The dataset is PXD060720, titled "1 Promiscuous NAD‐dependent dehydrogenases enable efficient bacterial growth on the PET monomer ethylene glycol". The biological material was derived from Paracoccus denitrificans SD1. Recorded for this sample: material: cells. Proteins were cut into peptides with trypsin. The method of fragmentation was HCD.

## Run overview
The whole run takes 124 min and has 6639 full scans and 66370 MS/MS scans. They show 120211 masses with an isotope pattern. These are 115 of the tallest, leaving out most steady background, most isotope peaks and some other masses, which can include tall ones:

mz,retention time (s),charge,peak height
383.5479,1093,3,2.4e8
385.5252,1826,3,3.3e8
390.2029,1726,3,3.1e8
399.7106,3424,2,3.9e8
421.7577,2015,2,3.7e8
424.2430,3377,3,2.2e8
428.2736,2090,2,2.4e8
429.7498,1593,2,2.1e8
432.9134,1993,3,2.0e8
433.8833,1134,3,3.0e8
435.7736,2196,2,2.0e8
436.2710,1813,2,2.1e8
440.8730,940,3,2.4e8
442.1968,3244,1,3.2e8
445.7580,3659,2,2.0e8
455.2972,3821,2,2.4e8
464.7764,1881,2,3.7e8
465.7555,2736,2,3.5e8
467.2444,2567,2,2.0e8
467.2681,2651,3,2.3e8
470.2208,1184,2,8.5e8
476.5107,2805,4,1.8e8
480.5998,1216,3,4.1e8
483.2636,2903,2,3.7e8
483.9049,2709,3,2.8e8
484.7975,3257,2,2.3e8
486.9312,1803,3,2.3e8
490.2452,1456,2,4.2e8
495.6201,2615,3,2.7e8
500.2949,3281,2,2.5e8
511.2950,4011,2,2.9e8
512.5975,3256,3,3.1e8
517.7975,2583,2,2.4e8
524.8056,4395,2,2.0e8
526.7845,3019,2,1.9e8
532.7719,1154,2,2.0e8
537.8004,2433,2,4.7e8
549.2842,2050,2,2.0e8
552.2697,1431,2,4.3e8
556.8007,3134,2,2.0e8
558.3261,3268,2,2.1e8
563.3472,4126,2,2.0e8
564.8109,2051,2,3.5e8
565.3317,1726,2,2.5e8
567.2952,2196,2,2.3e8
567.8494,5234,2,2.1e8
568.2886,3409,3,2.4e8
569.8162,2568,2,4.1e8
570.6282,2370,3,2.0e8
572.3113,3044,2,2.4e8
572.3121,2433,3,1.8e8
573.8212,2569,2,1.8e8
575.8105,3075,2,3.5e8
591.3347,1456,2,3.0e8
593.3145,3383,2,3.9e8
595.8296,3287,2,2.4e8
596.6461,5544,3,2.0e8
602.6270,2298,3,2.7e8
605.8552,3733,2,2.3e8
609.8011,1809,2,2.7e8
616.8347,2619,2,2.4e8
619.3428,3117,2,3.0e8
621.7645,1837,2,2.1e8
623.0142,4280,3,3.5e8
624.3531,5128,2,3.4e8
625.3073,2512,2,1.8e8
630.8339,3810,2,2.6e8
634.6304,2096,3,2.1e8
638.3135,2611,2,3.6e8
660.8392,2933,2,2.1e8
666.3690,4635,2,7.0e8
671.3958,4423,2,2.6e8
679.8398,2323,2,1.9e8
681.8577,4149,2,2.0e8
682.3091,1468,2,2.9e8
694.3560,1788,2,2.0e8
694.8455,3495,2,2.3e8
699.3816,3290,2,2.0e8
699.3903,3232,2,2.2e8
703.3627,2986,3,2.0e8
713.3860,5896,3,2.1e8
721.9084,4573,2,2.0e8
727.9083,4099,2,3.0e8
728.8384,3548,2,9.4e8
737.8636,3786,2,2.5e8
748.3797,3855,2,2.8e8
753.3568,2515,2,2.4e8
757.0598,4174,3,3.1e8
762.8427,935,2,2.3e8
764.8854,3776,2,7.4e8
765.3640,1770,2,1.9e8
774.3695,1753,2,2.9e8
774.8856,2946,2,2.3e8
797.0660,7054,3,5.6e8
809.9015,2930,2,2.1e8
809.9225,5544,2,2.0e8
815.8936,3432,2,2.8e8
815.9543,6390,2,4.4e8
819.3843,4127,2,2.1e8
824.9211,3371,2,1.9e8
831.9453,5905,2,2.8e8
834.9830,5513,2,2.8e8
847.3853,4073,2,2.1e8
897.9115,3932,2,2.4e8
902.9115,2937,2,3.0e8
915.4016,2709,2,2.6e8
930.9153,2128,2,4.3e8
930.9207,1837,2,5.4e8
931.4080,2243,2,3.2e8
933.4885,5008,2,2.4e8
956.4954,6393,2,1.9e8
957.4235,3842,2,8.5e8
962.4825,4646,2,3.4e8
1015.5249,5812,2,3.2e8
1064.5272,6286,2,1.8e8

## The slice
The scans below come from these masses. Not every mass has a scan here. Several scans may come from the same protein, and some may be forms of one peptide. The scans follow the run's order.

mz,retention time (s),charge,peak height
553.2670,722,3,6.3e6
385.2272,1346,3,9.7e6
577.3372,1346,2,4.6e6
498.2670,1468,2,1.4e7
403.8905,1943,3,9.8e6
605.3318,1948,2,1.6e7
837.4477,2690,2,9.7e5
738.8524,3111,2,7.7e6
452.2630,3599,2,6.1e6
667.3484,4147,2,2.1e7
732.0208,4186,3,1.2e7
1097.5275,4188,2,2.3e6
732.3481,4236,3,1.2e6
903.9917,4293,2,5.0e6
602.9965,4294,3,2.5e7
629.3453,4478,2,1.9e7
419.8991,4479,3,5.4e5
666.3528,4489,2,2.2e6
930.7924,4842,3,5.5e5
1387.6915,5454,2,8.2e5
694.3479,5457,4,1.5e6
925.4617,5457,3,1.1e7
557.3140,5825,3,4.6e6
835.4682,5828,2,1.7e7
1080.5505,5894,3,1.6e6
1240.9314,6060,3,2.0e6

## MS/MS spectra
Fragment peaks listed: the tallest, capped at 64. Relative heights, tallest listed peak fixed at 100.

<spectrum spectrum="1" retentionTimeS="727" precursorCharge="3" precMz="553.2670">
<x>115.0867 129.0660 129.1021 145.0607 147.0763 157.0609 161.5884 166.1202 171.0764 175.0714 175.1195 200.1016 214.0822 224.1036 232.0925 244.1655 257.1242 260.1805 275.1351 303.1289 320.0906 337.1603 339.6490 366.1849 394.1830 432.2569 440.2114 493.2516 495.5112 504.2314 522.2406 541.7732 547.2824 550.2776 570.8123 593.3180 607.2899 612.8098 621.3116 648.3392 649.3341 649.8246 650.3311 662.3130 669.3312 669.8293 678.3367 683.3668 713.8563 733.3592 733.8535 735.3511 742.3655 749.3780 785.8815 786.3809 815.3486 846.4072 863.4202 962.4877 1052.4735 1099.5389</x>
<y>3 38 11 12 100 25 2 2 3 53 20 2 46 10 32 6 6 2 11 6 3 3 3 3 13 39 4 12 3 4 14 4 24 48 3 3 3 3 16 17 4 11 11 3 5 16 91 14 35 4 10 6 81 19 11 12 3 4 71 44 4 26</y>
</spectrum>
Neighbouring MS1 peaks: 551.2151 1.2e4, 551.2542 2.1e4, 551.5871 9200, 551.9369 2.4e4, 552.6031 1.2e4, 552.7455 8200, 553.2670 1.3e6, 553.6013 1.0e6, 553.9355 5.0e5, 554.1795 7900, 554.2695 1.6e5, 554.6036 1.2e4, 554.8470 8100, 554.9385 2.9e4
Peptide: no confident match

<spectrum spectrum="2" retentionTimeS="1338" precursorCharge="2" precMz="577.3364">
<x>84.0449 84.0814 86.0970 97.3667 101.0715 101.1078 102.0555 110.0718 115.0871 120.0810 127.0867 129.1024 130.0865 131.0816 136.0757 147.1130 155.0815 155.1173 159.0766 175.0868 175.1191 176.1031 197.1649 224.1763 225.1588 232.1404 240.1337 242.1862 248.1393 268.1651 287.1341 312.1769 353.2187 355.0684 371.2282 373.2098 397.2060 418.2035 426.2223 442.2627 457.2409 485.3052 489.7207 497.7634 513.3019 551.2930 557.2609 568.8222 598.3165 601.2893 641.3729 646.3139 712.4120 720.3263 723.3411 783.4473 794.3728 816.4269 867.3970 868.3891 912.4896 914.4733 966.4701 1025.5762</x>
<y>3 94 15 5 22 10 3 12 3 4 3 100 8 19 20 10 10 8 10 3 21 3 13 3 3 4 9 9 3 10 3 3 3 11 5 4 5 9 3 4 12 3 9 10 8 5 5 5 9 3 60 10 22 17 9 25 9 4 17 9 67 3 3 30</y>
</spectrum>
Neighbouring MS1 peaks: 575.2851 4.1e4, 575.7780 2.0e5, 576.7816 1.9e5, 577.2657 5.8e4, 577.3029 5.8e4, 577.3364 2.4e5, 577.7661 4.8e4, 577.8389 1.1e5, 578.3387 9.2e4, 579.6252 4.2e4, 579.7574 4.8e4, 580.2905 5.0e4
Peptide: KLEAAPGQLAR (99%)
Assigned peaks: 175.1191 = y1+, 641.3729 = y6+, 712.4120 = y7+, 783.4473 = y8+, 912.4896 = y9+, 1025.5762 = y10+, 242.1862 = b2+, 371.2282 = b3+, 442.2627 = b4+, 513.3019 = b5+, 224.1763 = b2-H2O+, 225.1588 = b2-NH3+, 353.2187 = b3-H2O+, 101.1078 = a1+, 485.3052 = a5+, 568.8222 = prec-NH3++, 240.1337 = int AAP, 84.0449 = immonium E-H2O, 84.0814 = immonium K-NH3, 86.0970 = immonium L/I, 101.0715 = immonium Q, 102.0555 = immonium E
Apparently also in the isolation window: SAQFYMNHR, 2+, precursor 577.26. Ions: 159.0766 = b2+, 287.1341 = b3+, 312.1769 = y2+, 426.2223 = y3+, 557.2609 = y4+, 720.3263 = y5+, 867.3970 = y6+

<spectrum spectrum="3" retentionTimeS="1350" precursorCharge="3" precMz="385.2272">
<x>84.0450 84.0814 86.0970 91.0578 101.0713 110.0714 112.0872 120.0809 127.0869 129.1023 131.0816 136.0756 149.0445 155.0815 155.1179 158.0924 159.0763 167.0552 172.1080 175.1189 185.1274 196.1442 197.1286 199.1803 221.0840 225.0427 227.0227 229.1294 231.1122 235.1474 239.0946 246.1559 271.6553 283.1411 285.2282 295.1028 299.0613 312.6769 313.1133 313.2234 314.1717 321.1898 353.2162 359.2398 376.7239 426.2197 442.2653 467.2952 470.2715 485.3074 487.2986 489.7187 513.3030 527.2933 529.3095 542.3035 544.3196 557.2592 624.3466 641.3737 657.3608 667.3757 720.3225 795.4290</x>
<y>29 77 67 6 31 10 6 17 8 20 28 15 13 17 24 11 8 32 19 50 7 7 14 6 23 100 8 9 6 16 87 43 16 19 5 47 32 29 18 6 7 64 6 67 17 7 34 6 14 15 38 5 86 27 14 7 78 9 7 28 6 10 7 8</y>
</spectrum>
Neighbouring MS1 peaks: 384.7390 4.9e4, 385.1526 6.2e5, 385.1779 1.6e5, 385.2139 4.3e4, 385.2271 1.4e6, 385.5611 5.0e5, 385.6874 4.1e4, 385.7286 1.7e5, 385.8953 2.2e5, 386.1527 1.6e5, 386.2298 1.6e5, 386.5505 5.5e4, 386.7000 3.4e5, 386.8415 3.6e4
Same neutral mass as scan 2, in a different charge state and at about the same time. The peaks in common include that scan's b4+, b5+, y1+ and y6+.
Peptide: KLEAAPGQLAR (99%)
Assigned peaks: 175.1189 = y1+, 246.1559 = y2+, 359.2398 = y3+, 487.2986 = y4+, 544.3196 = y5+, 641.3737 = y6+, 321.1898 = y6++, 442.2653 = b4+, 513.3030 = b5+, 667.3757 = b7+, 795.4290 = b8+, 158.0924 = y1-NH3+, 229.1294 = y2-NH3+, 470.2715 = y4-NH3+, 527.2933 = y5-NH3+, 624.3466 = y6-NH3+, 312.6769 = y6-NH3++, 353.2162 = b3-H2O+, 485.3074 = a5+, 127.0869 = int PG-CO, 155.0815 = int PG, 185.1274 = int LA, 283.1411 = int PGQ, 314.1717 = int LEA, 84.0450 = immonium E-H2O, 84.0814 = immonium K-NH3, 86.0970 = immonium L/I, 101.0713 = immonium Q, 112.0872 = immonium R-NH3

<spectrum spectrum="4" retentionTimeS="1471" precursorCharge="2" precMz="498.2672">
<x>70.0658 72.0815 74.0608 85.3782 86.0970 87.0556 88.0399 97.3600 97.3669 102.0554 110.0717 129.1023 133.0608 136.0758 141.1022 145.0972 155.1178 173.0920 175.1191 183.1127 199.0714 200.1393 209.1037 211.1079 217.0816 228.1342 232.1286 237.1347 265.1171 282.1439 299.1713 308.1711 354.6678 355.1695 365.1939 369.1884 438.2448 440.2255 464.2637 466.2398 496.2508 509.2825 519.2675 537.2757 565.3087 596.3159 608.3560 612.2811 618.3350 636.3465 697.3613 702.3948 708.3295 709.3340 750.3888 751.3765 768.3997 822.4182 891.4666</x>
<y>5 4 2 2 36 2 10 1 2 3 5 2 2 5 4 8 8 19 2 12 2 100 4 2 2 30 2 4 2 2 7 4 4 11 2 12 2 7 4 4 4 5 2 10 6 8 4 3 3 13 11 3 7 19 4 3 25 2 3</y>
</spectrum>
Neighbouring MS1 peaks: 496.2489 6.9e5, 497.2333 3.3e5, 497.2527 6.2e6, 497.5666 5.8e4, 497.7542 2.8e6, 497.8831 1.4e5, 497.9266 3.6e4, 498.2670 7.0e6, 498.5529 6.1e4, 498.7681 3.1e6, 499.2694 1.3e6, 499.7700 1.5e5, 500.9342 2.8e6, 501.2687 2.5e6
Peptide: HVAAEELAR (25%)
Assigned peaks: 175.1191 = y1+, 237.1347 = b2+, 308.1711 = b3+, 750.3888 = b7+, 72.0815 = immonium V, 86.0970 = immonium L/I, 102.0554 = immonium E, 110.0717 = immonium H

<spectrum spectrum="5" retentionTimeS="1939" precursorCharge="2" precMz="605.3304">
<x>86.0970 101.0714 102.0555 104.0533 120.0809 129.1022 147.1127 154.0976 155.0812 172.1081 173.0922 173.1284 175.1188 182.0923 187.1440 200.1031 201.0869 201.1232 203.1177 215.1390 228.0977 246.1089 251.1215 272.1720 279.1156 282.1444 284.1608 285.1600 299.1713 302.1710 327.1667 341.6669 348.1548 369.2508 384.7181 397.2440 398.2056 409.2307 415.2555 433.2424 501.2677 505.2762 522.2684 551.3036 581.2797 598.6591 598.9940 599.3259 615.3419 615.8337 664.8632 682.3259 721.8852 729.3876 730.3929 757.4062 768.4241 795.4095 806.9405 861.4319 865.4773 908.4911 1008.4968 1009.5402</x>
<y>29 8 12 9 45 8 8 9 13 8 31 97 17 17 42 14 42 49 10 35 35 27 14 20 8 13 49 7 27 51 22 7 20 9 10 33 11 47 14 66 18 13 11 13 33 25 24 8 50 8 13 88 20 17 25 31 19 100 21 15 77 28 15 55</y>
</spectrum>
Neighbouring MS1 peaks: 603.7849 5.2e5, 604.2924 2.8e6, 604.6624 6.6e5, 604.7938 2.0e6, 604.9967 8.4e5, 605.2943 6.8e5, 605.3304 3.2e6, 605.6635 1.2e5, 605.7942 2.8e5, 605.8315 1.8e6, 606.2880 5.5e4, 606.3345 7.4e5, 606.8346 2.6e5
Peptide: SITIITGDHPR (99%)
Assigned peaks: 175.1188 = y1+, 272.1720 = y2+, 409.2307 = y3+, 581.2797 = y5+, 682.3259 = y6+, 341.6669 = y6++, 795.4095 = y7+, 398.2056 = y7++, 908.4911 = y8+, 1009.5402 = y9+, 505.2762 = y9++, 201.1232 = b2+, 302.1710 = b3+, 415.2555 = b4+, 284.1608 = b3-H2O+, 397.2440 = b4-H2O+, 173.1284 = a2+, 187.1440 = int IT-CO, 215.1390 = int IT, 86.0970 = immonium L/I
Apparently also in the isolation window: SGTVPPGLPAEGK, 2+, precursor 605.33. Ions: 147.1127 = y1+, 246.1089 = b3+, 501.2677 = y5+, 768.4241 = y8+, 865.4773 = y9+

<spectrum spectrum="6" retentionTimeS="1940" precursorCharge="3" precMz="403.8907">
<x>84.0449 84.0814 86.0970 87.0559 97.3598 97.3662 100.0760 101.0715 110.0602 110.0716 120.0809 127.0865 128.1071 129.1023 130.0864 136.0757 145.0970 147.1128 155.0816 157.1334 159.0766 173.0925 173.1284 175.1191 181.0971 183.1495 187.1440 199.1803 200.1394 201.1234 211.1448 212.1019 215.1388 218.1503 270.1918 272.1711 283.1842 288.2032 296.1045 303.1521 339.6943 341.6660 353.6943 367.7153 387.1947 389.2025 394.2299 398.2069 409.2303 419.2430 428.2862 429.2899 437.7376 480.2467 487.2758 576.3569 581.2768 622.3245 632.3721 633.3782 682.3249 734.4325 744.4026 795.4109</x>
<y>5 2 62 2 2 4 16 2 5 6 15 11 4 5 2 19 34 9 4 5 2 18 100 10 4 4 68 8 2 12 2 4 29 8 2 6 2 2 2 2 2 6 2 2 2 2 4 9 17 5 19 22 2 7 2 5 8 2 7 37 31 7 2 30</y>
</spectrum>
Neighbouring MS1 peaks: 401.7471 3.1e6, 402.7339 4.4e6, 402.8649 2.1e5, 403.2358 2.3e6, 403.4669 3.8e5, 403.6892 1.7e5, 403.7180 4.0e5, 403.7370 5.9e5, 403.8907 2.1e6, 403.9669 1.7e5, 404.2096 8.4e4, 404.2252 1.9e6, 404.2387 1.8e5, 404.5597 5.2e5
The same neutral mass as scan 5, at another charge and at about the same time. Shared peaks include scan 5's y1+, y2+, y3+, y5+, y6+, y6++, y7+ and y7++.
Peptide: SITIITGDHPR (99%)
Assigned peaks: 175.1191 = y1+, 272.1711 = y2+, 409.2303 = y3+, 581.2768 = y5+, 682.3249 = y6+, 341.6660 = y6++, 795.4109 = y7+, 398.2069 = y7++, 201.1234 = b2+, 389.2025 = y7-H2O++, 173.1284 = a2+, 159.0766 = int TG, 187.1440 = int IT-CO, 215.1388 = int IT, 86.0970 = immonium L/I, 110.0716 = immonium H

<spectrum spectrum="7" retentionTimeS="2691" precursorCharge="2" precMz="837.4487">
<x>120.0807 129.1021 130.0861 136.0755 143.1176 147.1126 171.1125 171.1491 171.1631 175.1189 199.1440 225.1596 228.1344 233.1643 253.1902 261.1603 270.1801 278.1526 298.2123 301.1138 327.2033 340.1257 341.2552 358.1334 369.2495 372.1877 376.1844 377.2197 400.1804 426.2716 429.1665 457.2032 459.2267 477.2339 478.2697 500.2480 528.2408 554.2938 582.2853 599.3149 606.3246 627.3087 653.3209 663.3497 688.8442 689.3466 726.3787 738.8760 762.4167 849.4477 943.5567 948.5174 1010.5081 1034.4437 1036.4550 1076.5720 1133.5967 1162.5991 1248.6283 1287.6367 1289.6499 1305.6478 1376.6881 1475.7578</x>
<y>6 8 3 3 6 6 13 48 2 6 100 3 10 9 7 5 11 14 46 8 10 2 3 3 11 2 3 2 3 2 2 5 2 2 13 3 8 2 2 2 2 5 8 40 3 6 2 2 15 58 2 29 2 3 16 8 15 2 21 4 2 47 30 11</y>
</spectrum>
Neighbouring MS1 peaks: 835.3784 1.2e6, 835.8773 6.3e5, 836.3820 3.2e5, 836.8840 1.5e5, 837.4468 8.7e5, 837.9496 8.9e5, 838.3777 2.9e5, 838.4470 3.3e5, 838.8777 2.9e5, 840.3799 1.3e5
Peptide: VVVAGDGQVSVGQTVMK (99%)
Assigned peaks: 147.1126 = y1+, 278.1526 = y2+, 377.2197 = y3+, 478.2697 = y4+, 606.3246 = y5+, 663.3497 = y6+, 762.4167 = y7+, 849.4477 = y8+, 948.5174 = y9+, 1076.5720 = y10+, 1133.5967 = y11+, 1248.6283 = y12+, 1305.6478 = y13+, 653.3209 = y13++, 1376.6881 = y14+, 688.8442 = y14++, 1475.7578 = y15+, 199.1440 = b2+, 298.2123 = b3+, 369.2495 = b4+, 426.2716 = b5+, 726.3787 = b8+, 129.1021 = y1-H2O+, 130.0861 = y1-NH3+, 1287.6367 = y13-H2O+, 171.1491 = a2+, 341.2552 = a4+, 143.1176 = int VA-CO, 171.1125 = int VA, 228.1344 = int QV, 270.1801 = int VVA, 301.1138 = int DGQ, 327.2033 = int VVAG, 358.1334 = int GDGQ, 372.1877 = int GQVS, 400.1804 = int DGQV

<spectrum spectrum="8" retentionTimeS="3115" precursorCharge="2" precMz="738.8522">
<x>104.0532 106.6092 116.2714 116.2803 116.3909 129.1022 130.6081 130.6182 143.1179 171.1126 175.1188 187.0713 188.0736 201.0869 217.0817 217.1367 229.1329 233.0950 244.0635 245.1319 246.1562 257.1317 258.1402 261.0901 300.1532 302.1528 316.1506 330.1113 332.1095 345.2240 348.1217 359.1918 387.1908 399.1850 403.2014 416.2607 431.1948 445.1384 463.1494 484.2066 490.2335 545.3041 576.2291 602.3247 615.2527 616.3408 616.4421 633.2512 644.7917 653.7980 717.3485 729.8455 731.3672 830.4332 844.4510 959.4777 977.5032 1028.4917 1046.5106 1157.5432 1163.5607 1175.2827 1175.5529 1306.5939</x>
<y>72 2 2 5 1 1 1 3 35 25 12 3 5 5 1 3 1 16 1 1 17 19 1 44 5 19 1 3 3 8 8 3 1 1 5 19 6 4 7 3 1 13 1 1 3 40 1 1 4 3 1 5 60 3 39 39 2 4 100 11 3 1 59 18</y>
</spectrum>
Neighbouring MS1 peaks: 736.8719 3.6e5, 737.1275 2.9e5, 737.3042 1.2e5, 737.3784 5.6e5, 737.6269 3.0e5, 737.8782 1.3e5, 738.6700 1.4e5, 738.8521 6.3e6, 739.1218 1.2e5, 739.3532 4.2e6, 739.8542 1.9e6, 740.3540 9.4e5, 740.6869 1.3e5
Peptide: GLMESDLDAEAVAR (99%)
Assigned peaks: 175.1188 = y1+, 246.1562 = y2+, 345.2240 = y3+, 416.2607 = y4+, 545.3041 = y5+, 616.3408 = y6+, 731.3672 = y7+, 844.4510 = y8+, 959.4777 = y9+, 1046.5106 = y10+, 1175.5529 = y11+, 1306.5939 = y12+, 653.7980 = y12++, 171.1126 = b2+, 302.1528 = b3+, 431.1948 = b4+, 633.2512 = b6+, 1028.4917 = y10-H2O+, 1157.5432 = y11-H2O+, 644.7917 = y12-H2O++, 143.1179 = a2+, 403.2014 = a4+, 729.8455 = prec-H2O++, 187.0713 = int DA, 201.0869 = int AE, 217.0817 = int ES, 217.1367 = int LM-CO, 233.0950 = int ME-CO, 245.1319 = int LM, 261.0901 = int ME, 300.1532 = int LDA, 316.1506 = int SDL, 330.1113 = int MES-H2O, 332.1095 = int ESD, 348.1217 = int MES, 463.1494 = int MESD, 104.0532 = immonium M

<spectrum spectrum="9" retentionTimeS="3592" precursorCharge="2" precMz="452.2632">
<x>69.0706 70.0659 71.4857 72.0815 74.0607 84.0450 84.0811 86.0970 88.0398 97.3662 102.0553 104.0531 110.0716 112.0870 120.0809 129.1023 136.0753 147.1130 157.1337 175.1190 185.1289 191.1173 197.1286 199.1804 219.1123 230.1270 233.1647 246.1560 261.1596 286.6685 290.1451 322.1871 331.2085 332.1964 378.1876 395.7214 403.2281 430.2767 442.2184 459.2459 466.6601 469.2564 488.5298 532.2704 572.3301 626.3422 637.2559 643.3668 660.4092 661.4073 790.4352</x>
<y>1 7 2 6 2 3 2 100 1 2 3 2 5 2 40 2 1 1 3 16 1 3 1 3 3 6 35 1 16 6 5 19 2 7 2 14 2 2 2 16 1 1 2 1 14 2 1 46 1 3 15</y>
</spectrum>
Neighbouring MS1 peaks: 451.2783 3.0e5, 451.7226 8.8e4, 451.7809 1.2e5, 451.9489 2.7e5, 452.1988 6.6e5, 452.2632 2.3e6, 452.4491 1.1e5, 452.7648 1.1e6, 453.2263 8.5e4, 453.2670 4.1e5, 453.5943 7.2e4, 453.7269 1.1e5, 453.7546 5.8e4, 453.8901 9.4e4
Peptide: LFALHFR (99%)
Assigned peaks: 175.1190 = y1+, 322.1871 = y2+, 459.2459 = y3+, 572.3301 = y4+, 286.6685 = y4++, 643.3668 = y5+, 790.4352 = y6+, 395.7214 = y6++, 261.1596 = b2+, 332.1964 = b3+, 442.2184 = y3-NH3+, 626.3422 = y5-NH3+, 233.1647 = a2+, 157.1337 = int AL-CO, 185.1289 = int AL, 191.1173 = int FA-CO, 219.1123 = int FA, 469.2564 = int FALH, 86.0970 = immonium L/I, 110.0716 = immonium H, 112.0870 = immonium R-NH3, 120.0809 = immonium F

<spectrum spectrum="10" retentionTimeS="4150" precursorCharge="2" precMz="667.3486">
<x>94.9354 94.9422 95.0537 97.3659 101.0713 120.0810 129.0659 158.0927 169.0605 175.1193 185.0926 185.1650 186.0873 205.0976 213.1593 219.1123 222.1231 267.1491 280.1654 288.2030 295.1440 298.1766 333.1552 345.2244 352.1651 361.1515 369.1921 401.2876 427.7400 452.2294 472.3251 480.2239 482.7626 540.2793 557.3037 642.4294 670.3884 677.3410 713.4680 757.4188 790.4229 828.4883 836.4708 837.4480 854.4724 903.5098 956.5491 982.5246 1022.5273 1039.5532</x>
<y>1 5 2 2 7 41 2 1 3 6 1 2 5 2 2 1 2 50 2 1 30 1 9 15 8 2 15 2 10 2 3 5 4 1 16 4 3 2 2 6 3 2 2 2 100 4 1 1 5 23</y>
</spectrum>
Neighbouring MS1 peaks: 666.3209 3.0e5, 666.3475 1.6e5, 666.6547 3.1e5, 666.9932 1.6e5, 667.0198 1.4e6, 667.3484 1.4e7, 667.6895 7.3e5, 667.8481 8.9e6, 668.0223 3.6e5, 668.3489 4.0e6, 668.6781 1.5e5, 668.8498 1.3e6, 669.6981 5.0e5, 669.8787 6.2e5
Peptide: FFGQPSLPDGLR (99%)
Assigned peaks: 175.1193 = y1+, 288.2030 = y2+, 345.2244 = y3+, 557.3037 = y5+, 670.3884 = y6+, 757.4188 = y7+, 854.4724 = y8+, 427.7400 = y8++, 982.5246 = y9+, 1039.5532 = y10+, 295.1440 = b2+, 352.1651 = b3+, 480.2239 = b4+, 158.0927 = y1-NH3+, 540.2793 = y5-NH3+, 837.4480 = y8-NH3+, 482.7626 = y9-H2O++, 1022.5273 = y10-NH3+, 267.1491 = a2+, 452.2294 = a4+, 185.0926 = int PS, 186.0873 = int GQ, 205.0976 = int FG, 280.1654 = int PSL-H2O, 298.1766 = int PSL, 333.1552 = int FGQ, 101.0713 = immonium Q, 120.0810 = immonium F
Apparently also in the isolation window: VLEGLSGANSDQDAGIAIIR, 3+, precursor 667.02. Ions: 213.1593 = b2+, 401.2876 = y3+, 472.3251 = y4+, 642.4294 = y6+, 713.4680 = y7+, 828.4883 = y8+, 956.5491 = y9+

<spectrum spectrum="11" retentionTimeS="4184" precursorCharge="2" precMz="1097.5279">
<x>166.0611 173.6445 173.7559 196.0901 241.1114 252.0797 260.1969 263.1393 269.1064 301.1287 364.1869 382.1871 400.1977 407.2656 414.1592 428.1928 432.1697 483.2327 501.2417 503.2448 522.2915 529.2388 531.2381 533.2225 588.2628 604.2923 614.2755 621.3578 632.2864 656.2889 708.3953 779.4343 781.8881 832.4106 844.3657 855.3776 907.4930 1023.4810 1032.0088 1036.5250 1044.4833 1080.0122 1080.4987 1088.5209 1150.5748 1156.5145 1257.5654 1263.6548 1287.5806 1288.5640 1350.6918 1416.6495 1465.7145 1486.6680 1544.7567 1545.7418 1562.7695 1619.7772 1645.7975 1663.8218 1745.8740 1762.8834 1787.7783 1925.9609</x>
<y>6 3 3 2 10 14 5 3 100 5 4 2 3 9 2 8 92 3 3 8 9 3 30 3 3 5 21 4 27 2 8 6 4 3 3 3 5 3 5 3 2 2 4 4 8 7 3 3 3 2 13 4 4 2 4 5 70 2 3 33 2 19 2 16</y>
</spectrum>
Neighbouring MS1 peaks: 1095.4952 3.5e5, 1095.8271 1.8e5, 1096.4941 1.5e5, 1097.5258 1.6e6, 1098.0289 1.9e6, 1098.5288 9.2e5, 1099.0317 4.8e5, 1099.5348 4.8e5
Peptide: MHYVTPDSLNEQASVDFLK (99%)
Assigned peaks: 260.1969 = y2+, 407.2656 = y3+, 522.2915 = y4+, 621.3578 = y5+, 708.3953 = y6+, 779.4343 = y7+, 907.4930 = y8+, 1036.5250 = y9+, 1150.5748 = y10+, 1263.6548 = y11+, 1350.6918 = y12+, 1465.7145 = y13+, 1562.7695 = y14+, 781.8881 = y14++, 1663.8218 = y15+, 832.4106 = y15++, 1762.8834 = y16+, 1925.9609 = y17+, 1032.0088 = y18++, 269.1064 = b2+, 432.1697 = b3+, 531.2381 = b4+, 632.2864 = b5+, 844.3657 = b7+, 1044.4833 = b9+, 1486.6680 = b13+, 1787.7783 = b16+, 1544.7567 = y14-H2O+, 1545.7418 = y14-NH3+, 1645.7975 = y15-H2O+, 1745.8740 = y16-NH3+, 414.1592 = b3-H2O+, 614.2755 = b5-H2O+, 241.1114 = a2+, 503.2448 = a4+, 604.2923 = a5+, 1088.5209 = prec-H2O++, 263.1393 = int YV, 301.1287 = int HY, 364.1869 = int YVT, 400.1977 = int HYV, 501.2417 = int HYVT, 656.2889 = int PDSLNE

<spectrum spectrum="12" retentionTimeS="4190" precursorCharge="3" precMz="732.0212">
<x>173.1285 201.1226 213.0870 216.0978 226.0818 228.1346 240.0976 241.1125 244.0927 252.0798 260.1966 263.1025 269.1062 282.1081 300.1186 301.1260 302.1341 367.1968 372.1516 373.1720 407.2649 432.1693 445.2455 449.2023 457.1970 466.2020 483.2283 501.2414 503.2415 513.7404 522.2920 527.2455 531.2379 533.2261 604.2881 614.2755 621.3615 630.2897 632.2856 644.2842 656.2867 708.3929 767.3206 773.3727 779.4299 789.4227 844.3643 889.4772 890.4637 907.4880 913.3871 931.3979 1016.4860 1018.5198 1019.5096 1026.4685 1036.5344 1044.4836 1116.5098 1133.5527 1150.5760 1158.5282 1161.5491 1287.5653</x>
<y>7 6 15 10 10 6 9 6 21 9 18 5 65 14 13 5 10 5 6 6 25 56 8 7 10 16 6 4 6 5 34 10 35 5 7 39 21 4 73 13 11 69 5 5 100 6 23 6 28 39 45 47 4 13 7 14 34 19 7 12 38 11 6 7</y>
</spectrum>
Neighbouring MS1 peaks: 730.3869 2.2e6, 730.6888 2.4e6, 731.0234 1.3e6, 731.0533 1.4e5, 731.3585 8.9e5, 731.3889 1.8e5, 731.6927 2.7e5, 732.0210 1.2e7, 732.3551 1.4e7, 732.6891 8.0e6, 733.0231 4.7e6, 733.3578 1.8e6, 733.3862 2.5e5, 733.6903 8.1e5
Same neutral mass as scan 11, in a different charge state and at about the same time. The peaks in common include that scan's y3+, y4+, y5+, y6+, y7+, y8+, y9+ and y10+.
Peptide: MHYVTPDSLNEQASVDFLK (99%)
Assigned peaks: 260.1966 = y2+, 407.2649 = y3+, 522.2920 = y4+, 621.3615 = y5+, 708.3929 = y6+, 779.4299 = y7+, 907.4880 = y8+, 1036.5344 = y9+, 1150.5760 = y10+, 269.1062 = b2+, 432.1693 = b3+, 531.2379 = b4+, 632.2856 = b5+, 844.3643 = b7+, 931.3979 = b8+, 466.2020 = b8++, 1044.4836 = b9+, 1158.5282 = b10+, 1287.5653 = b11+, 644.2842 = b11++, 889.4772 = y8-H2O+, 890.4637 = y8-NH3+, 445.2455 = y8-H2O++, 1018.5198 = y9-H2O+, 1019.5096 = y9-NH3+, 1133.5527 = y10-NH3+, 773.3727 = y14-NH3++, 614.2755 = b5-H2O+, 913.3871 = b8-H2O+, 457.1970 = b8-H2O++, 1026.4685 = b9-H2O+, 513.7404 = b9-H2O++, 241.1125 = a2+, 503.2415 = a4+, 604.2881 = a5+, 1016.4860 = a9+, 173.1285 = int VT-CO, 201.1226 = int VT, 213.0870 = int PD, 216.0978 = int NE-CO, 226.0818 = int NE-H2O, 228.1346 = int LN, 244.0927 = int NE, 263.1025 = int DF, 282.1081 = int PDS-H2O, 300.1186 = int PDS, 302.1341 = int SVD, 372.1516 = int NEQ, 373.1720 = int ASVD, 449.2023 = int SVDF, 501.2414 = int HYVT, 527.2455 = int PDSLN, 656.2867 = int PDSLNE

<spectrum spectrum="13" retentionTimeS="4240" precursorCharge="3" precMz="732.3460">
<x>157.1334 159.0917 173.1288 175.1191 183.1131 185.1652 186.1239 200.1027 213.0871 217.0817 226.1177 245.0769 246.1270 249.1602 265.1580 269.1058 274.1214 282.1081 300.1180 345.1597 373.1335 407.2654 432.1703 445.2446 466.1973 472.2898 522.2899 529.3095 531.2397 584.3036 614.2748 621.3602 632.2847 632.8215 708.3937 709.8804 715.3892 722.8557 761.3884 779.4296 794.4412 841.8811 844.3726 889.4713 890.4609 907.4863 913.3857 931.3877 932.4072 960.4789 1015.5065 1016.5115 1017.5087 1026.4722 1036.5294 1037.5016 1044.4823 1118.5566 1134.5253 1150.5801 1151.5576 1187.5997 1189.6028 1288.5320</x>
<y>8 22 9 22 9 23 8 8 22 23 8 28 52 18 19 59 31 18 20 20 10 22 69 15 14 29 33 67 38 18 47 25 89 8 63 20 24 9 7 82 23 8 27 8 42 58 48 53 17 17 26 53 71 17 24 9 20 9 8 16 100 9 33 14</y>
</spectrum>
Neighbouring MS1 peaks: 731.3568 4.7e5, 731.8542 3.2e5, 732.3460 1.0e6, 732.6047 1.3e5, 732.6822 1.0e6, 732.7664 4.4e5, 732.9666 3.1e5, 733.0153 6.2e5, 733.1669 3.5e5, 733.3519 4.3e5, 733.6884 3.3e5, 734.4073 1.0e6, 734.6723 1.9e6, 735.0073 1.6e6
Compared with scan 12, the neutral mass is about 0.97 Da heavier. Recurring here: that scan's b9+, y3+, y4+, y5+, y6+, y7+, y8+ and y9+. Shifted by that mass: scan 12's y10+ to 1151.5576.
Peptide: MHYVTPDSLN[Deamidated]EQASVDFLK (95%)
Assigned peaks: 407.2654 = y3+, 522.2899 = y4+, 621.3602 = y5+, 708.3937 = y6+, 779.4296 = y7+, 907.4863 = y8+, 1036.5294 = y9+, 1151.5576 = y10+, 632.8215 = y11++, 269.1058 = b2+, 432.1703 = b3+, 531.2397 = b4+, 632.2847 = b5+, 844.3726 = b7+, 931.3877 = b8+, 466.1973 = b8++, 1044.4823 = b9+, 889.4713 = y8-H2O+, 890.4609 = y8-NH3+, 445.2446 = y8-H2O++, 1134.5253 = y10-NH3+, 614.2748 = b5-H2O+, 913.3857 = b8-H2O+, 1026.4722 = b9-H2O+, 200.1027 = int QA, 213.0871 = int PD, 217.0817 = int N[Deamidated]E-CO, 245.0769 = int N[Deamidated]E, 282.1081 = int PDS-H2O, 300.1180 = int PDS, 373.1335 = int N[Deamidated]EQ

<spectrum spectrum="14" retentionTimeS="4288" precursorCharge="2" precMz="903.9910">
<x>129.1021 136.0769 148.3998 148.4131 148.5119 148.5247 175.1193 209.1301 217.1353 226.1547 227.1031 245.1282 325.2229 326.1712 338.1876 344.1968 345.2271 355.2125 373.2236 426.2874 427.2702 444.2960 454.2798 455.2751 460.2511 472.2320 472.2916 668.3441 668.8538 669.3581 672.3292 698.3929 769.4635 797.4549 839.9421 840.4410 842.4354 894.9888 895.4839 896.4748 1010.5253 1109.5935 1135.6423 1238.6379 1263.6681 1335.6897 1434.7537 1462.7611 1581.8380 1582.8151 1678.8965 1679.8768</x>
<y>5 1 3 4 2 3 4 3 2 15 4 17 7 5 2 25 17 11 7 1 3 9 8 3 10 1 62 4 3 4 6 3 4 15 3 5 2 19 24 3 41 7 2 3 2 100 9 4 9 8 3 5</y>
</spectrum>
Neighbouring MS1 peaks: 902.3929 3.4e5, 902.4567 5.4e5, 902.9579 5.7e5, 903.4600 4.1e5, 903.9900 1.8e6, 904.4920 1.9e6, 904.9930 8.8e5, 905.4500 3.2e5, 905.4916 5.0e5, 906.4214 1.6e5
Peptide: KPFVPEVPAGLPDDLGR (99%)
Assigned peaks: 175.1193 = y1+, 345.2271 = y3+, 460.2511 = y4+, 672.3292 = y6+, 842.4354 = y8+, 1010.5253 = y10+, 1109.5935 = y11+, 1238.6379 = y12+, 1335.6897 = y13+, 668.3441 = y13++, 1434.7537 = y14+, 1581.8380 = y15+, 839.9421 = y16++, 226.1547 = b2+, 373.2236 = b3+, 472.2916 = b4+, 698.3929 = b6+, 797.4549 = b7+, 1135.6423 = b11+, 1462.7611 = b14+, 209.1301 = b2-NH3+, 355.2125 = b3-H2O+, 454.2798 = b4-H2O+, 444.2960 = a4+, 769.4635 = a7+, 894.9888 = prec-H2O++, 895.4839 = prec-NH3++, 217.1353 = int PF-CO, 227.1031 = int PE, 245.1282 = int PF, 326.1712 = int VPE, 344.1968 = int PFV, 669.3581 = int PFVPEV, 840.4410 = y16++ isotope

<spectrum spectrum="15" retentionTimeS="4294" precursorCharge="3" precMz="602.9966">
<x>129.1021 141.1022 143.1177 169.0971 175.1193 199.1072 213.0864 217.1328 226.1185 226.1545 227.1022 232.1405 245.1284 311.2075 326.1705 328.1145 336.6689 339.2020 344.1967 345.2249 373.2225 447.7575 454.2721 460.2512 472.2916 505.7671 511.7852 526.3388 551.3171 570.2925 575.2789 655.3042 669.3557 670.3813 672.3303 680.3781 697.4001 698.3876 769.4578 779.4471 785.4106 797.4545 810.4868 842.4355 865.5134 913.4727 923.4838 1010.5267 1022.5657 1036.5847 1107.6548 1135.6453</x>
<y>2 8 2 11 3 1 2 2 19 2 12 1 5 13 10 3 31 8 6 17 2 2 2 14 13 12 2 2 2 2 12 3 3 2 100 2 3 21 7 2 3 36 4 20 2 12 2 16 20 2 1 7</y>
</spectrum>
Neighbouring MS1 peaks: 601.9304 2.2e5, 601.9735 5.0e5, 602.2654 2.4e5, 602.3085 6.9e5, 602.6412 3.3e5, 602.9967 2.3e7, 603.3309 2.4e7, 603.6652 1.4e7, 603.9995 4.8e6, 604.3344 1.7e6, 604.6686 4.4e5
The same neutral mass as scan 14, at another charge and at about the same time. The peaks in common include scan 14's b7+, b11+, y1+, y3+, y4+, y6+, y8+ and y10+.
Peptide: KPFVPEVPAGLPDDLGR (99%)
Assigned peaks: 175.1193 = y1+, 232.1405 = y2+, 345.2249 = y3+, 460.2512 = y4+, 575.2789 = y5+, 672.3303 = y6+, 336.6689 = y6++, 785.4106 = y7+, 842.4355 = y8+, 913.4727 = y9+, 1010.5267 = y10+, 505.7671 = y10++, 226.1545 = b2+, 373.2225 = b3+, 472.2916 = b4+, 698.3876 = b6+, 797.4545 = b7+, 447.7575 = b8++, 1022.5657 = b10+, 511.7852 = b10++, 1135.6453 = b11+, 655.3042 = y6-NH3+, 680.3781 = b6-H2O+, 779.4471 = b7-H2O+, 769.4578 = a7+, 1107.6548 = a11+, 141.1022 = int PA-CO, 169.0971 = int PA, 199.1072 = int PE-CO, 213.0864 = int PD, 217.1328 = int PF-CO, 226.1185 = int PAG, 227.1022 = int PE, 245.1284 = int PF, 326.1705 = int VPE, 328.1145 = int PDD, 339.2020 = int PAGL, 344.1967 = int PFV, 570.2925 = int PFVPE, 669.3557 = int PFVPEV

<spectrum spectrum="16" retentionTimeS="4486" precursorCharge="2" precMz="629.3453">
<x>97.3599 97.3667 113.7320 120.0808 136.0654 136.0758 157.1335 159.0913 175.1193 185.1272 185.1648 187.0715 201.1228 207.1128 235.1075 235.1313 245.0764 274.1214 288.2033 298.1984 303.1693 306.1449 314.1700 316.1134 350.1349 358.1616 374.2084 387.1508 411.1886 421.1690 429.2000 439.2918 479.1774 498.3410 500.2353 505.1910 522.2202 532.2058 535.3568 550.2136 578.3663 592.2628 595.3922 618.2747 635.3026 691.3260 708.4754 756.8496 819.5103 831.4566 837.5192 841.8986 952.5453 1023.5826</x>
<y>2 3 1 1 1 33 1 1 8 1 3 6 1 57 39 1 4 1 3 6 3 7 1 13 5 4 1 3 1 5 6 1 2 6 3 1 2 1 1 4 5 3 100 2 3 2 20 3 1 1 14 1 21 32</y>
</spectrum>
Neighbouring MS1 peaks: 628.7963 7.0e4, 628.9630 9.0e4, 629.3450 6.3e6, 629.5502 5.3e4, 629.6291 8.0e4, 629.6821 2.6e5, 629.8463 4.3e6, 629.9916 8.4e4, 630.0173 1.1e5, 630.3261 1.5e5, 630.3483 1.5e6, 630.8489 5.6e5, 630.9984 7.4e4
Peptide: AYADELPPLLR (99%)
Assigned peaks: 175.1193 = y1+, 288.2033 = y2+, 498.3410 = y4+, 595.3922 = y5+, 298.1984 = y5++, 708.4754 = y6+, 837.5192 = y7+, 952.5453 = y8+, 1023.5826 = y9+, 235.1075 = b2+, 306.1449 = b3+, 421.1690 = b4+, 550.2136 = b5+, 578.3663 = y5-NH3+, 819.5103 = y7-H2O+, 532.2058 = b5-H2O+, 207.1128 = a2+, 522.2202 = a5+, 187.0715 = int AD, 245.0764 = int DE, 316.1134 = int ADE, 350.1349 = int YAD, 358.1616 = int DEL, 429.2000 = int ADEL, 479.1774 = int YADE, 136.0758 = immonium Y

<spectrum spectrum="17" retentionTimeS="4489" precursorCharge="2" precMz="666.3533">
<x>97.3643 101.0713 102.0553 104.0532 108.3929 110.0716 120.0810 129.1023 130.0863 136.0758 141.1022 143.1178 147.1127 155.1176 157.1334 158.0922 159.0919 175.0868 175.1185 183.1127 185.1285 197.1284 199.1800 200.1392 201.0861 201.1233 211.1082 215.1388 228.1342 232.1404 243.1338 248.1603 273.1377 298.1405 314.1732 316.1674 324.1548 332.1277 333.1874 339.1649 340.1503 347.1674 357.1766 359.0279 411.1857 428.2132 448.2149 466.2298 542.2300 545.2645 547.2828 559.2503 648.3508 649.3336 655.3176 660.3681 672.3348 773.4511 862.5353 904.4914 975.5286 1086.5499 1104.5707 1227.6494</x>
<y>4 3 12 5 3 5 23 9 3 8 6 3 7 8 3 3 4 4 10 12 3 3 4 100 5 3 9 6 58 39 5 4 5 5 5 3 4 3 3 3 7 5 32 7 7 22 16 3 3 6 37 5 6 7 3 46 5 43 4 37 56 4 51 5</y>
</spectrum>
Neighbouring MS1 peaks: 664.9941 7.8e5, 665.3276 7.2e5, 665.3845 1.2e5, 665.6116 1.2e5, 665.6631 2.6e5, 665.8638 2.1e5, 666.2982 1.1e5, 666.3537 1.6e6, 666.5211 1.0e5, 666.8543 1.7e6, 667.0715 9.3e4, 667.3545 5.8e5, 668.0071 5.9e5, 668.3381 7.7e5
Peptide: NLEAMLIVTDGR (99%)
Assigned peaks: 175.1185 = y1+, 232.1404 = y2+, 347.1674 = y3+, 448.2149 = y4+, 547.2828 = y5+, 660.3681 = y6+, 773.4511 = y7+, 904.4914 = y8+, 975.5286 = y9+, 1104.5707 = y10+, 228.1342 = b2+, 357.1766 = b3+, 428.2132 = b4+, 559.2503 = b5+, 672.3348 = b6+, 158.0922 = y1-NH3+, 211.1082 = b2-NH3+, 339.1649 = b3-H2O+, 340.1503 = b3-NH3+, 411.1857 = b4-NH3+, 542.2300 = b5-NH3+, 655.3176 = b6-NH3+, 200.1392 = a2+, 183.1127 = int VT-H2O, 201.0861 = int EA, 201.1233 = int VT, 215.1388 = int LE-CO, 243.1338 = int LE, 314.1732 = int LEA, 316.1674 = int AML, 332.1277 = int EAM, 102.0553 = immonium E, 104.0532 = immonium M

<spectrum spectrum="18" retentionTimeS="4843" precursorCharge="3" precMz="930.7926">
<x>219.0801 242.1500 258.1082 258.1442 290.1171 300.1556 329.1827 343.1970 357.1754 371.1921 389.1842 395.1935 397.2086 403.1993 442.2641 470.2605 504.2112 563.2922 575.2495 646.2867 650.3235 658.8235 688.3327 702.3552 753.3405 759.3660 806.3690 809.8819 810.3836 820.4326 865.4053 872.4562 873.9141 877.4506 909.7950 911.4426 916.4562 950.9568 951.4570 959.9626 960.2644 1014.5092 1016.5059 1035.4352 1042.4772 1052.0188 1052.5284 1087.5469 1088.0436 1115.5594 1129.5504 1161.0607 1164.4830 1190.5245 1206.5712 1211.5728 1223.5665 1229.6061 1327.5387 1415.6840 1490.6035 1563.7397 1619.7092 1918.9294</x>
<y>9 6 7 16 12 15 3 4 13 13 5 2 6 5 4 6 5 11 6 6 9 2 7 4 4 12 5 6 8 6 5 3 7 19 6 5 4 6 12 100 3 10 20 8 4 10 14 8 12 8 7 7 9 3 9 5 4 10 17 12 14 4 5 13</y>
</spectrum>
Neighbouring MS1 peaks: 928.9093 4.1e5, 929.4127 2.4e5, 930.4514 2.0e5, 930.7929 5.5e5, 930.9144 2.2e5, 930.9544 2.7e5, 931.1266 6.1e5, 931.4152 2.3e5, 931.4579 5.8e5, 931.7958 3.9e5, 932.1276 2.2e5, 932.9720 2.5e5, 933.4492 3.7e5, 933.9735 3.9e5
Peptide: IADAVM[Oxidation]AALPGTTFWNTHGGLSPQYR (99%)
Assigned peaks: 563.2922 = y4+, 650.3235 = y5+, 820.4326 = y7+, 877.4506 = y8+, 1014.5092 = y9+, 1115.5594 = y10+, 1229.6061 = y11+, 1415.6840 = y12+, 911.4426 = y16++, 1918.9294 = y17+, 959.9626 = y17++, 1016.5059 = y18++, 1052.0188 = y19++, 1087.5469 = y20++, 1161.0607 = y21++, 300.1556 = b3+, 371.1921 = b4+, 470.2605 = b5+, 688.3327 = b7+, 759.3660 = b8+, 872.4562 = b9+, 873.9141 = y15-H2O++, 950.9568 = y17-H2O++, 951.4570 = y17-NH3++, 343.1970 = a4+, 442.2641 = a5+, 219.0801 = int M[Oxidation]A, 258.1082 = int ADA, 290.1171 = int M[Oxidation]AA, 357.1754 = int ADAV, 389.1842 = int PQY, 403.1993 = int M[Oxidation]AAL, 1052.5284 = y19++ isotope, 1088.0436 = y20++ isotope
Apparently also in the isolation window: TGVIYYENDSDVNESR, 2+, precursor 930.91. Ions: 258.1442 = b3+, 806.3690 = y7+, 1035.4352 = y9+, 1164.4830 = y10+, 1327.5387 = y11+, 1490.6035 = y12+

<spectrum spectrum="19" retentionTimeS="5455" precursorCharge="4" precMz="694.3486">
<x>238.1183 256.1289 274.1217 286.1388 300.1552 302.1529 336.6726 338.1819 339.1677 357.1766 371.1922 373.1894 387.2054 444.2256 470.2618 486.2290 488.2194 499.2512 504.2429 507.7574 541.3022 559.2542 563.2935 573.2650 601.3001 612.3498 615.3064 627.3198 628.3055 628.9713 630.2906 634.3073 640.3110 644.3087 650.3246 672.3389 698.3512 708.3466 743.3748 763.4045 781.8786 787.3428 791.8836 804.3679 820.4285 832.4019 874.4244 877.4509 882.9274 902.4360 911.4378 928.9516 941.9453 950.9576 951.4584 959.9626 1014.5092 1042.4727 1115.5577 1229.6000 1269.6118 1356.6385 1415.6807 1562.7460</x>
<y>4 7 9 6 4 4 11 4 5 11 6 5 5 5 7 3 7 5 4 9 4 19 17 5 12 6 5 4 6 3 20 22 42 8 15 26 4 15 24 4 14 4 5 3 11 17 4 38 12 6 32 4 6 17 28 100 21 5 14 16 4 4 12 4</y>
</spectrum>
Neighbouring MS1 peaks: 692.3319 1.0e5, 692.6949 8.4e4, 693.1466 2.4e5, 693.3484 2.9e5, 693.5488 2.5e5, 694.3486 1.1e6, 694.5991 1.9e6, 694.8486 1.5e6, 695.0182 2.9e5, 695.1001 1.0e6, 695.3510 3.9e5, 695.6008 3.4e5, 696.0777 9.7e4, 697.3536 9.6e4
Compared with scan 18, this peptide measures about 15.99 Da lighter. Recurring here: scan 18's y7+, y8+, y9+, y10+, y11+, y12+, y16++ and y17++. Moved by the same mass: scan 18's b7+ to 672.3389, b8+ to 743.3748.
Peptide: IADAVMAALPGTTFWNTHGGLSPQYR (99%)
Assigned peaks: 338.1819 = y2+, 563.2935 = y4+, 650.3246 = y5+, 763.4045 = y6+, 820.4285 = y7+, 877.4509 = y8+, 1014.5092 = y9+, 507.7574 = y9++, 1115.5577 = y10+, 1229.6000 = y11+, 615.3064 = y11++, 1415.6807 = y12+, 708.3466 = y12++, 1562.7460 = y13+, 781.8786 = y13++, 832.4019 = y14++, 882.9274 = y15++, 911.4378 = y16++, 959.9626 = y17++, 640.3110 = y17+++, 300.1552 = b3+, 371.1922 = b4+, 470.2618 = b5+, 601.3001 = b6+, 672.3389 = b7+, 743.3748 = b8+, 499.2512 = y9-NH3++, 902.4360 = y16-H2O++, 950.9576 = y17-H2O++, 951.4584 = y17-NH3++, 238.1183 = int PGT-H2O, 256.1289 = int PGT, 274.1217 = int MAA, 286.1388 = int DAV, 302.1529 = int AVM, 357.1766 = int ADAV, 373.1894 = int AVMA, 387.2054 = int MAAL, 504.2429 = int PGTTF

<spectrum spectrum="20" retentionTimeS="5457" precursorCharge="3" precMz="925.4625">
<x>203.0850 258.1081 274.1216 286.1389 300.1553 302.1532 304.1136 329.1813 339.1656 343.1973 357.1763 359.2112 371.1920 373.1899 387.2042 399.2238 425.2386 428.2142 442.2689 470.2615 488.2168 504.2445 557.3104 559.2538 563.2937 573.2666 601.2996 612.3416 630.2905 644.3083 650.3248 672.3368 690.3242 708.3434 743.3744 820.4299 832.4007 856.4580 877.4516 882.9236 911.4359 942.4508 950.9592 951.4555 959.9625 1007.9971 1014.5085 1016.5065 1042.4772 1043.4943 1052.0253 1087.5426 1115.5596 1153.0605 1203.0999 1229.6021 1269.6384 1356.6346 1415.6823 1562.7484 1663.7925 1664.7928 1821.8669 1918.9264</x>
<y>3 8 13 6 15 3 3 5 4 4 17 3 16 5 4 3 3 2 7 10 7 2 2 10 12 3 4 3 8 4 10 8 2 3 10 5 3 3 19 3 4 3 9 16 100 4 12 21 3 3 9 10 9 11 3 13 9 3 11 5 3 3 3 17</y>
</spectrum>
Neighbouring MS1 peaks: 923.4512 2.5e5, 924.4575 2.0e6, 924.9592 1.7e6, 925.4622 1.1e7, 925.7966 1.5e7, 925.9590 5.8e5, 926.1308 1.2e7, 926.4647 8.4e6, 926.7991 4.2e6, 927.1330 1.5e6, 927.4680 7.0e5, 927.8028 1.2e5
The same neutral mass as scan 19, in a different charge state and at about the same time. Recurring here: that scan's y11+, y12+, y12++, y13+, y14++, y15++, y16++ and y17++.
Peptide: IADAVMAALPGTTFWNTHGGLSPQYR (99%)
Assigned peaks: 563.2937 = y4+, 650.3248 = y5+, 820.4299 = y7+, 877.4516 = y8+, 1014.5085 = y9+, 1115.5596 = y10+, 1229.6021 = y11+, 1415.6823 = y12+, 708.3434 = y12++, 1562.7484 = y13+, 1663.7925 = y14+, 832.4007 = y14++, 882.9236 = y15++, 1821.8669 = y16+, 911.4359 = y16++, 1918.9264 = y17+, 959.9625 = y17++, 1016.5065 = y18++, 1052.0253 = y19++, 1087.5426 = y20++, 1153.0605 = y21++, 300.1553 = b3+, 371.1920 = b4+, 470.2615 = b5+, 601.2996 = b6+, 672.3368 = b7+, 743.3744 = b8+, 856.4580 = b9+, 950.9592 = y17-H2O++, 951.4555 = y17-NH3++, 1007.9971 = y18-NH3++, 343.1973 = a4+, 442.2689 = a5+, 203.0850 = int MA, 258.1081 = int ADA, 274.1216 = int MAA, 286.1389 = int DAV, 302.1532 = int AVM, 357.1763 = int ADAV, 373.1899 = int AVMA, 387.2042 = int MAAL, 504.2445 = int PGTTF, 690.3242 = int PGTTFW, 1664.7928 = y14+ isotope

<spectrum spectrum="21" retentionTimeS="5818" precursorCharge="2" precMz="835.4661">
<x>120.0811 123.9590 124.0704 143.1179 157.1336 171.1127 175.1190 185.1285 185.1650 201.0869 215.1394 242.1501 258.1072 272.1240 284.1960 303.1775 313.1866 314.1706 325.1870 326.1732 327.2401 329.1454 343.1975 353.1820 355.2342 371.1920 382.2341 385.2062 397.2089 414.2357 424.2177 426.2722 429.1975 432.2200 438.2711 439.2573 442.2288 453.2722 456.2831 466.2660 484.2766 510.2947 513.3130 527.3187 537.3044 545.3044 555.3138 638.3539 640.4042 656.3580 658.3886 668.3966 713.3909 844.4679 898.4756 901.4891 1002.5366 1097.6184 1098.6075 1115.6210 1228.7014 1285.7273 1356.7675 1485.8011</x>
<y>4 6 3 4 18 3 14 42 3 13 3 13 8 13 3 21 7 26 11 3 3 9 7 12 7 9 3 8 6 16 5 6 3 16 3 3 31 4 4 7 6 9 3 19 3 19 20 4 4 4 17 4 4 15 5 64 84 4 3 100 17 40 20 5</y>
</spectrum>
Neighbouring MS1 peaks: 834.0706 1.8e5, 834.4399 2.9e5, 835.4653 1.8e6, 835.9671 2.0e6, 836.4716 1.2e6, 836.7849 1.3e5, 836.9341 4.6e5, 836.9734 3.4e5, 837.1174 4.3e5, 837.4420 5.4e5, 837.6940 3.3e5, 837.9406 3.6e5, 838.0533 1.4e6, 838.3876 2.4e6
Peptide: LAEAGILTGWIIEQR (99%)
Assigned peaks: 175.1190 = y1+, 303.1775 = y2+, 432.2200 = y3+, 545.3044 = y4+, 658.3886 = y5+, 844.4679 = y6+, 901.4891 = y7+, 1002.5366 = y8+, 1115.6210 = y9+, 1228.7014 = y10+, 1285.7273 = y11+, 1356.7675 = y12+, 1485.8011 = y13+, 185.1285 = b2+, 314.1706 = b3+, 385.2062 = b4+, 442.2288 = b5+, 555.3138 = b6+, 668.3966 = b7+, 1097.6184 = y9-H2O+, 424.2177 = b5-H2O+, 537.3044 = b6-H2O+, 157.1336 = a2+, 414.2357 = a5+, 527.3187 = a6+, 640.4042 = a7+, 143.1179 = int GI-CO, 171.1127 = int GI, 201.0869 = int AE, 215.1394 = int LT, 242.1501 = int AGI, 258.1072 = int EQ, 272.1240 = int AEA, 284.1960 = int GIL, 329.1454 = int AEAG, 353.1820 = int IEQ-H2O, 355.2342 = int AGIL, 371.1920 = int IEQ, 484.2766 = int IIEQ

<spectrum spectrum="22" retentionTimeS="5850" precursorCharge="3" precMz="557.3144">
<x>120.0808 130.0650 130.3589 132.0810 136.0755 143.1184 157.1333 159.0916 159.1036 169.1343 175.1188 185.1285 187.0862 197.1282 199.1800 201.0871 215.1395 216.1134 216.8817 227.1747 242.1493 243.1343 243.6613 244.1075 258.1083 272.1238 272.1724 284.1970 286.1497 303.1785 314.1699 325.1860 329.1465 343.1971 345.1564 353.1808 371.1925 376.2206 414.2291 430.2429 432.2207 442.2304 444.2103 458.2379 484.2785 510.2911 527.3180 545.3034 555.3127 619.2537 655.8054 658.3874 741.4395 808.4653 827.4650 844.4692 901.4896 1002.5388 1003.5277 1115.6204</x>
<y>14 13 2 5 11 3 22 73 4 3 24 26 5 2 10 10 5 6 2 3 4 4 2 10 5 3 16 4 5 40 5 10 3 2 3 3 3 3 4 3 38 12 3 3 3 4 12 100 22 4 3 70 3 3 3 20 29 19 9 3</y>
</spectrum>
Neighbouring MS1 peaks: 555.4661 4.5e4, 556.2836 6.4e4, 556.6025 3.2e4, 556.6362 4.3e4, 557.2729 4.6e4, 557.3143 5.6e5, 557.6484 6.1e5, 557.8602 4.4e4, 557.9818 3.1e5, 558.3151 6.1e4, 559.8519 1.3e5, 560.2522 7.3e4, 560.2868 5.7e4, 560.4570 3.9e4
Same neutral mass as scan 21, in a different charge state. Recurring here: that scan's y2+, y3+, y4+, y5+, y6+, y7+, y8+ and y9+.
Peptide: LAEAGILTGWIIEQR (98%)
Assigned peaks: 175.1188 = y1+, 303.1785 = y2+, 432.2207 = y3+, 545.3034 = y4+, 658.3874 = y5+, 844.4692 = y6+, 901.4896 = y7+, 1002.5388 = y8+, 1115.6204 = y9+, 185.1285 = b2+, 314.1699 = b3+, 442.2304 = b5+, 555.3127 = b6+, 286.1497 = y2-NH3+, 414.2291 = y6-NH3++, 808.4653 = b9-H2O+, 157.1333 = a2+, 527.3180 = a6+, 197.1282 = int LT-H2O, 199.1800 = int IL-CO, 201.0871 = int AE, 215.1395 = int LT, 216.1134 = int GW-CO, 227.1747 = int IL, 242.1493 = int AGI, 243.1343 = int IE, 244.1075 = int GW, 258.1083 = int EQ, 272.1238 = int AEA, 284.1970 = int GIL, 329.1465 = int AEAG, 345.1564 = int TGW, 353.1808 = int IEQ-H2O, 371.1925 = int IEQ, 458.2379 = int LTGW, 484.2785 = int IIEQ, 159.0916 = immonium W

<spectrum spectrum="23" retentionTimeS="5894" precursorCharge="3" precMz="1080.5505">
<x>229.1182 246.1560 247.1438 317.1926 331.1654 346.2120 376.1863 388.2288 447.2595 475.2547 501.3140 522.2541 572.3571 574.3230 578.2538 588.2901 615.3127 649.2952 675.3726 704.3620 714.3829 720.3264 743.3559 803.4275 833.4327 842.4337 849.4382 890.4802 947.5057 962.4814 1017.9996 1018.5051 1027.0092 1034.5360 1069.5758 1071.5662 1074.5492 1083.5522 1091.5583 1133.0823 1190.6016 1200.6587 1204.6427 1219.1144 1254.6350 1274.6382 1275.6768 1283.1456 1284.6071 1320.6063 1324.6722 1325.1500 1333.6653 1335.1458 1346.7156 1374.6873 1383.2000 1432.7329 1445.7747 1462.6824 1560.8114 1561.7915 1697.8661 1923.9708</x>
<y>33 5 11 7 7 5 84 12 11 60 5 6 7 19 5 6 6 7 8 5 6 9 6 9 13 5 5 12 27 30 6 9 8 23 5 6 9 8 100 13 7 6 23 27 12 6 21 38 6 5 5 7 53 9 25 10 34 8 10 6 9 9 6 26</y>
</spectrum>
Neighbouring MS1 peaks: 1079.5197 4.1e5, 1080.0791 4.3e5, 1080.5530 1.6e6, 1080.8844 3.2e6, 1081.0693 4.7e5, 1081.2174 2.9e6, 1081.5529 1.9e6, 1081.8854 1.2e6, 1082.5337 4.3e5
Peptide: DIFVVTGAGDVLEPEHDVAAIGSGGNFALAAAR (99%)
Assigned peaks: 246.1560 = y2+, 317.1926 = y3+, 388.2288 = y4+, 501.3140 = y5+, 572.3571 = y6+, 890.4802 = y9+, 947.5057 = y10+, 1034.5360 = y11+, 1091.5583 = y12+, 1204.6427 = y13+, 1275.6768 = y14+, 1346.7156 = y15+, 1445.7747 = y16+, 1560.8114 = y17+, 1697.8661 = y18+, 849.4382 = y18++, 1923.9708 = y20+, 962.4814 = y20++, 1027.0092 = y21++, 1083.5522 = y22++, 1133.0823 = y23++, 1190.6016 = y24++, 1219.1144 = y25++, 1254.6350 = y26++, 1283.1456 = y27++, 1333.6653 = y28++, 1383.2000 = y29++, 1432.7329 = y30++, 229.1182 = b2+, 376.1863 = b3+, 475.2547 = b4+, 574.3230 = b5+, 675.3726 = b6+, 803.4275 = b8+, 1074.5492 = b11+, 1018.5051 = b20++, 1017.9996 = y21-H2O++, 1274.6382 = y27-NH3++, 1324.6722 = y28-H2O++, 1325.1500 = y28-NH3++, 1374.6873 = y29-NH3++, 714.3829 = b7-H2O+, 842.4337 = b9-H2O+, 447.2595 = a4+, 247.1438 = int FV, 346.2120 = int FVV, 578.2538 = int PEHDV, 649.2952 = int PEHDVA

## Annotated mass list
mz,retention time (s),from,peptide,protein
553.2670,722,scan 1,unassigned,-
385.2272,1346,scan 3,KLEAAPGQLAR,hslV
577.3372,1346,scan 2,KLEAAPGQLAR,hslV
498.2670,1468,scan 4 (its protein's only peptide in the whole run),HVAAEELAR (only a guess),"DNA-directed DNA polymerase (A0A533IBL4), if the peptide is right (rests on one peptide)"
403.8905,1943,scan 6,SITIITGDHPR,Formyl transferase N-terminal domain-containing protein (A1AY63)
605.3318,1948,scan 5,SITIITGDHPR,Formyl transferase N-terminal domain-containing protein (A1AY63)
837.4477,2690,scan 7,VVVAGDGQVSVGQTVMK,hslV
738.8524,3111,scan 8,GLMESDLDAEAVAR,hslV
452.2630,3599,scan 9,LFALHFR,Formyl transferase N-terminal domain-containing protein (A1AY63)
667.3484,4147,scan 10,FFGQPSLPDGLR,Formyl transferase N-terminal domain-containing protein (A1AY63)
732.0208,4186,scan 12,MHYVTPDSLNEQASVDFLK,Formyl transferase N-terminal domain-containing protein (A1AY63)
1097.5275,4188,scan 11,MHYVTPDSLNEQASVDFLK,Formyl transferase N-terminal domain-containing protein (A1AY63)
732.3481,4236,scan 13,MHYVTPDSLN[Deamidated]EQASVDFLK,Formyl transferase N-terminal domain-containing protein (A1AY63)
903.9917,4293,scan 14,KPFVPEVPAGLPDDLGR,Formyl transferase N-terminal domain-containing protein (A1AY63)
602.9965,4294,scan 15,KPFVPEVPAGLPDDLGR,Formyl transferase N-terminal domain-containing protein (A1AY63)
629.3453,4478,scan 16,AYADELPPLLR,Formyl transferase N-terminal domain-containing protein (A1AY63)
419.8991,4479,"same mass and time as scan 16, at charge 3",AYADELPPLLR,Formyl transferase N-terminal domain-containing protein (A1AY63)
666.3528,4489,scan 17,NLEAMLIVTDGR,hslV
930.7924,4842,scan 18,IADAVM[Oxidation]AALPGTTFWNTHGGLSPQYR,Formyl transferase N-terminal domain-containing protein (A1AY63)
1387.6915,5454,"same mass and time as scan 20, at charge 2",IADAVMAALPGTTFWNTHGGLSPQYR,Formyl transferase N-terminal domain-containing protein (A1AY63)
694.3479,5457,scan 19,IADAVMAALPGTTFWNTHGGLSPQYR,Formyl transferase N-terminal domain-containing protein (A1AY63)
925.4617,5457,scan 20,IADAVMAALPGTTFWNTHGGLSPQYR,Formyl transferase N-terminal domain-containing protein (A1AY63)
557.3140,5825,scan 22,LAEAGILTGWIIEQR,Formyl transferase N-terminal domain-containing protein (A1AY63)
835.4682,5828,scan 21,LAEAGILTGWIIEQR,Formyl transferase N-terminal domain-containing protein (A1AY63)
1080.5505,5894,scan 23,DIFVVTGAGDVLEPEHDVAAIGSGGNFALAAAR,hslV
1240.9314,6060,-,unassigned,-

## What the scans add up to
- Scans 2, 3, 7, 8, 17 and 23: 5 peptides of ATP-dependent protease subunit HslV (hslV, A1B5T1). These scans cover residues 23-39, 76-86 and 103-161 of its 184 residues.
- Scans 5, 6, 9, 10, 11, 12, 13, 14, 15, 16, 18, 19, 20, 21 and 22: 8 peptides of Formyl transferase N-terminal domain-containing protein (Pden_0090, A1AY63). These scans cover residues 2-12, 20-58, 67-97, 112-137 and 194-204 of its 266 residues.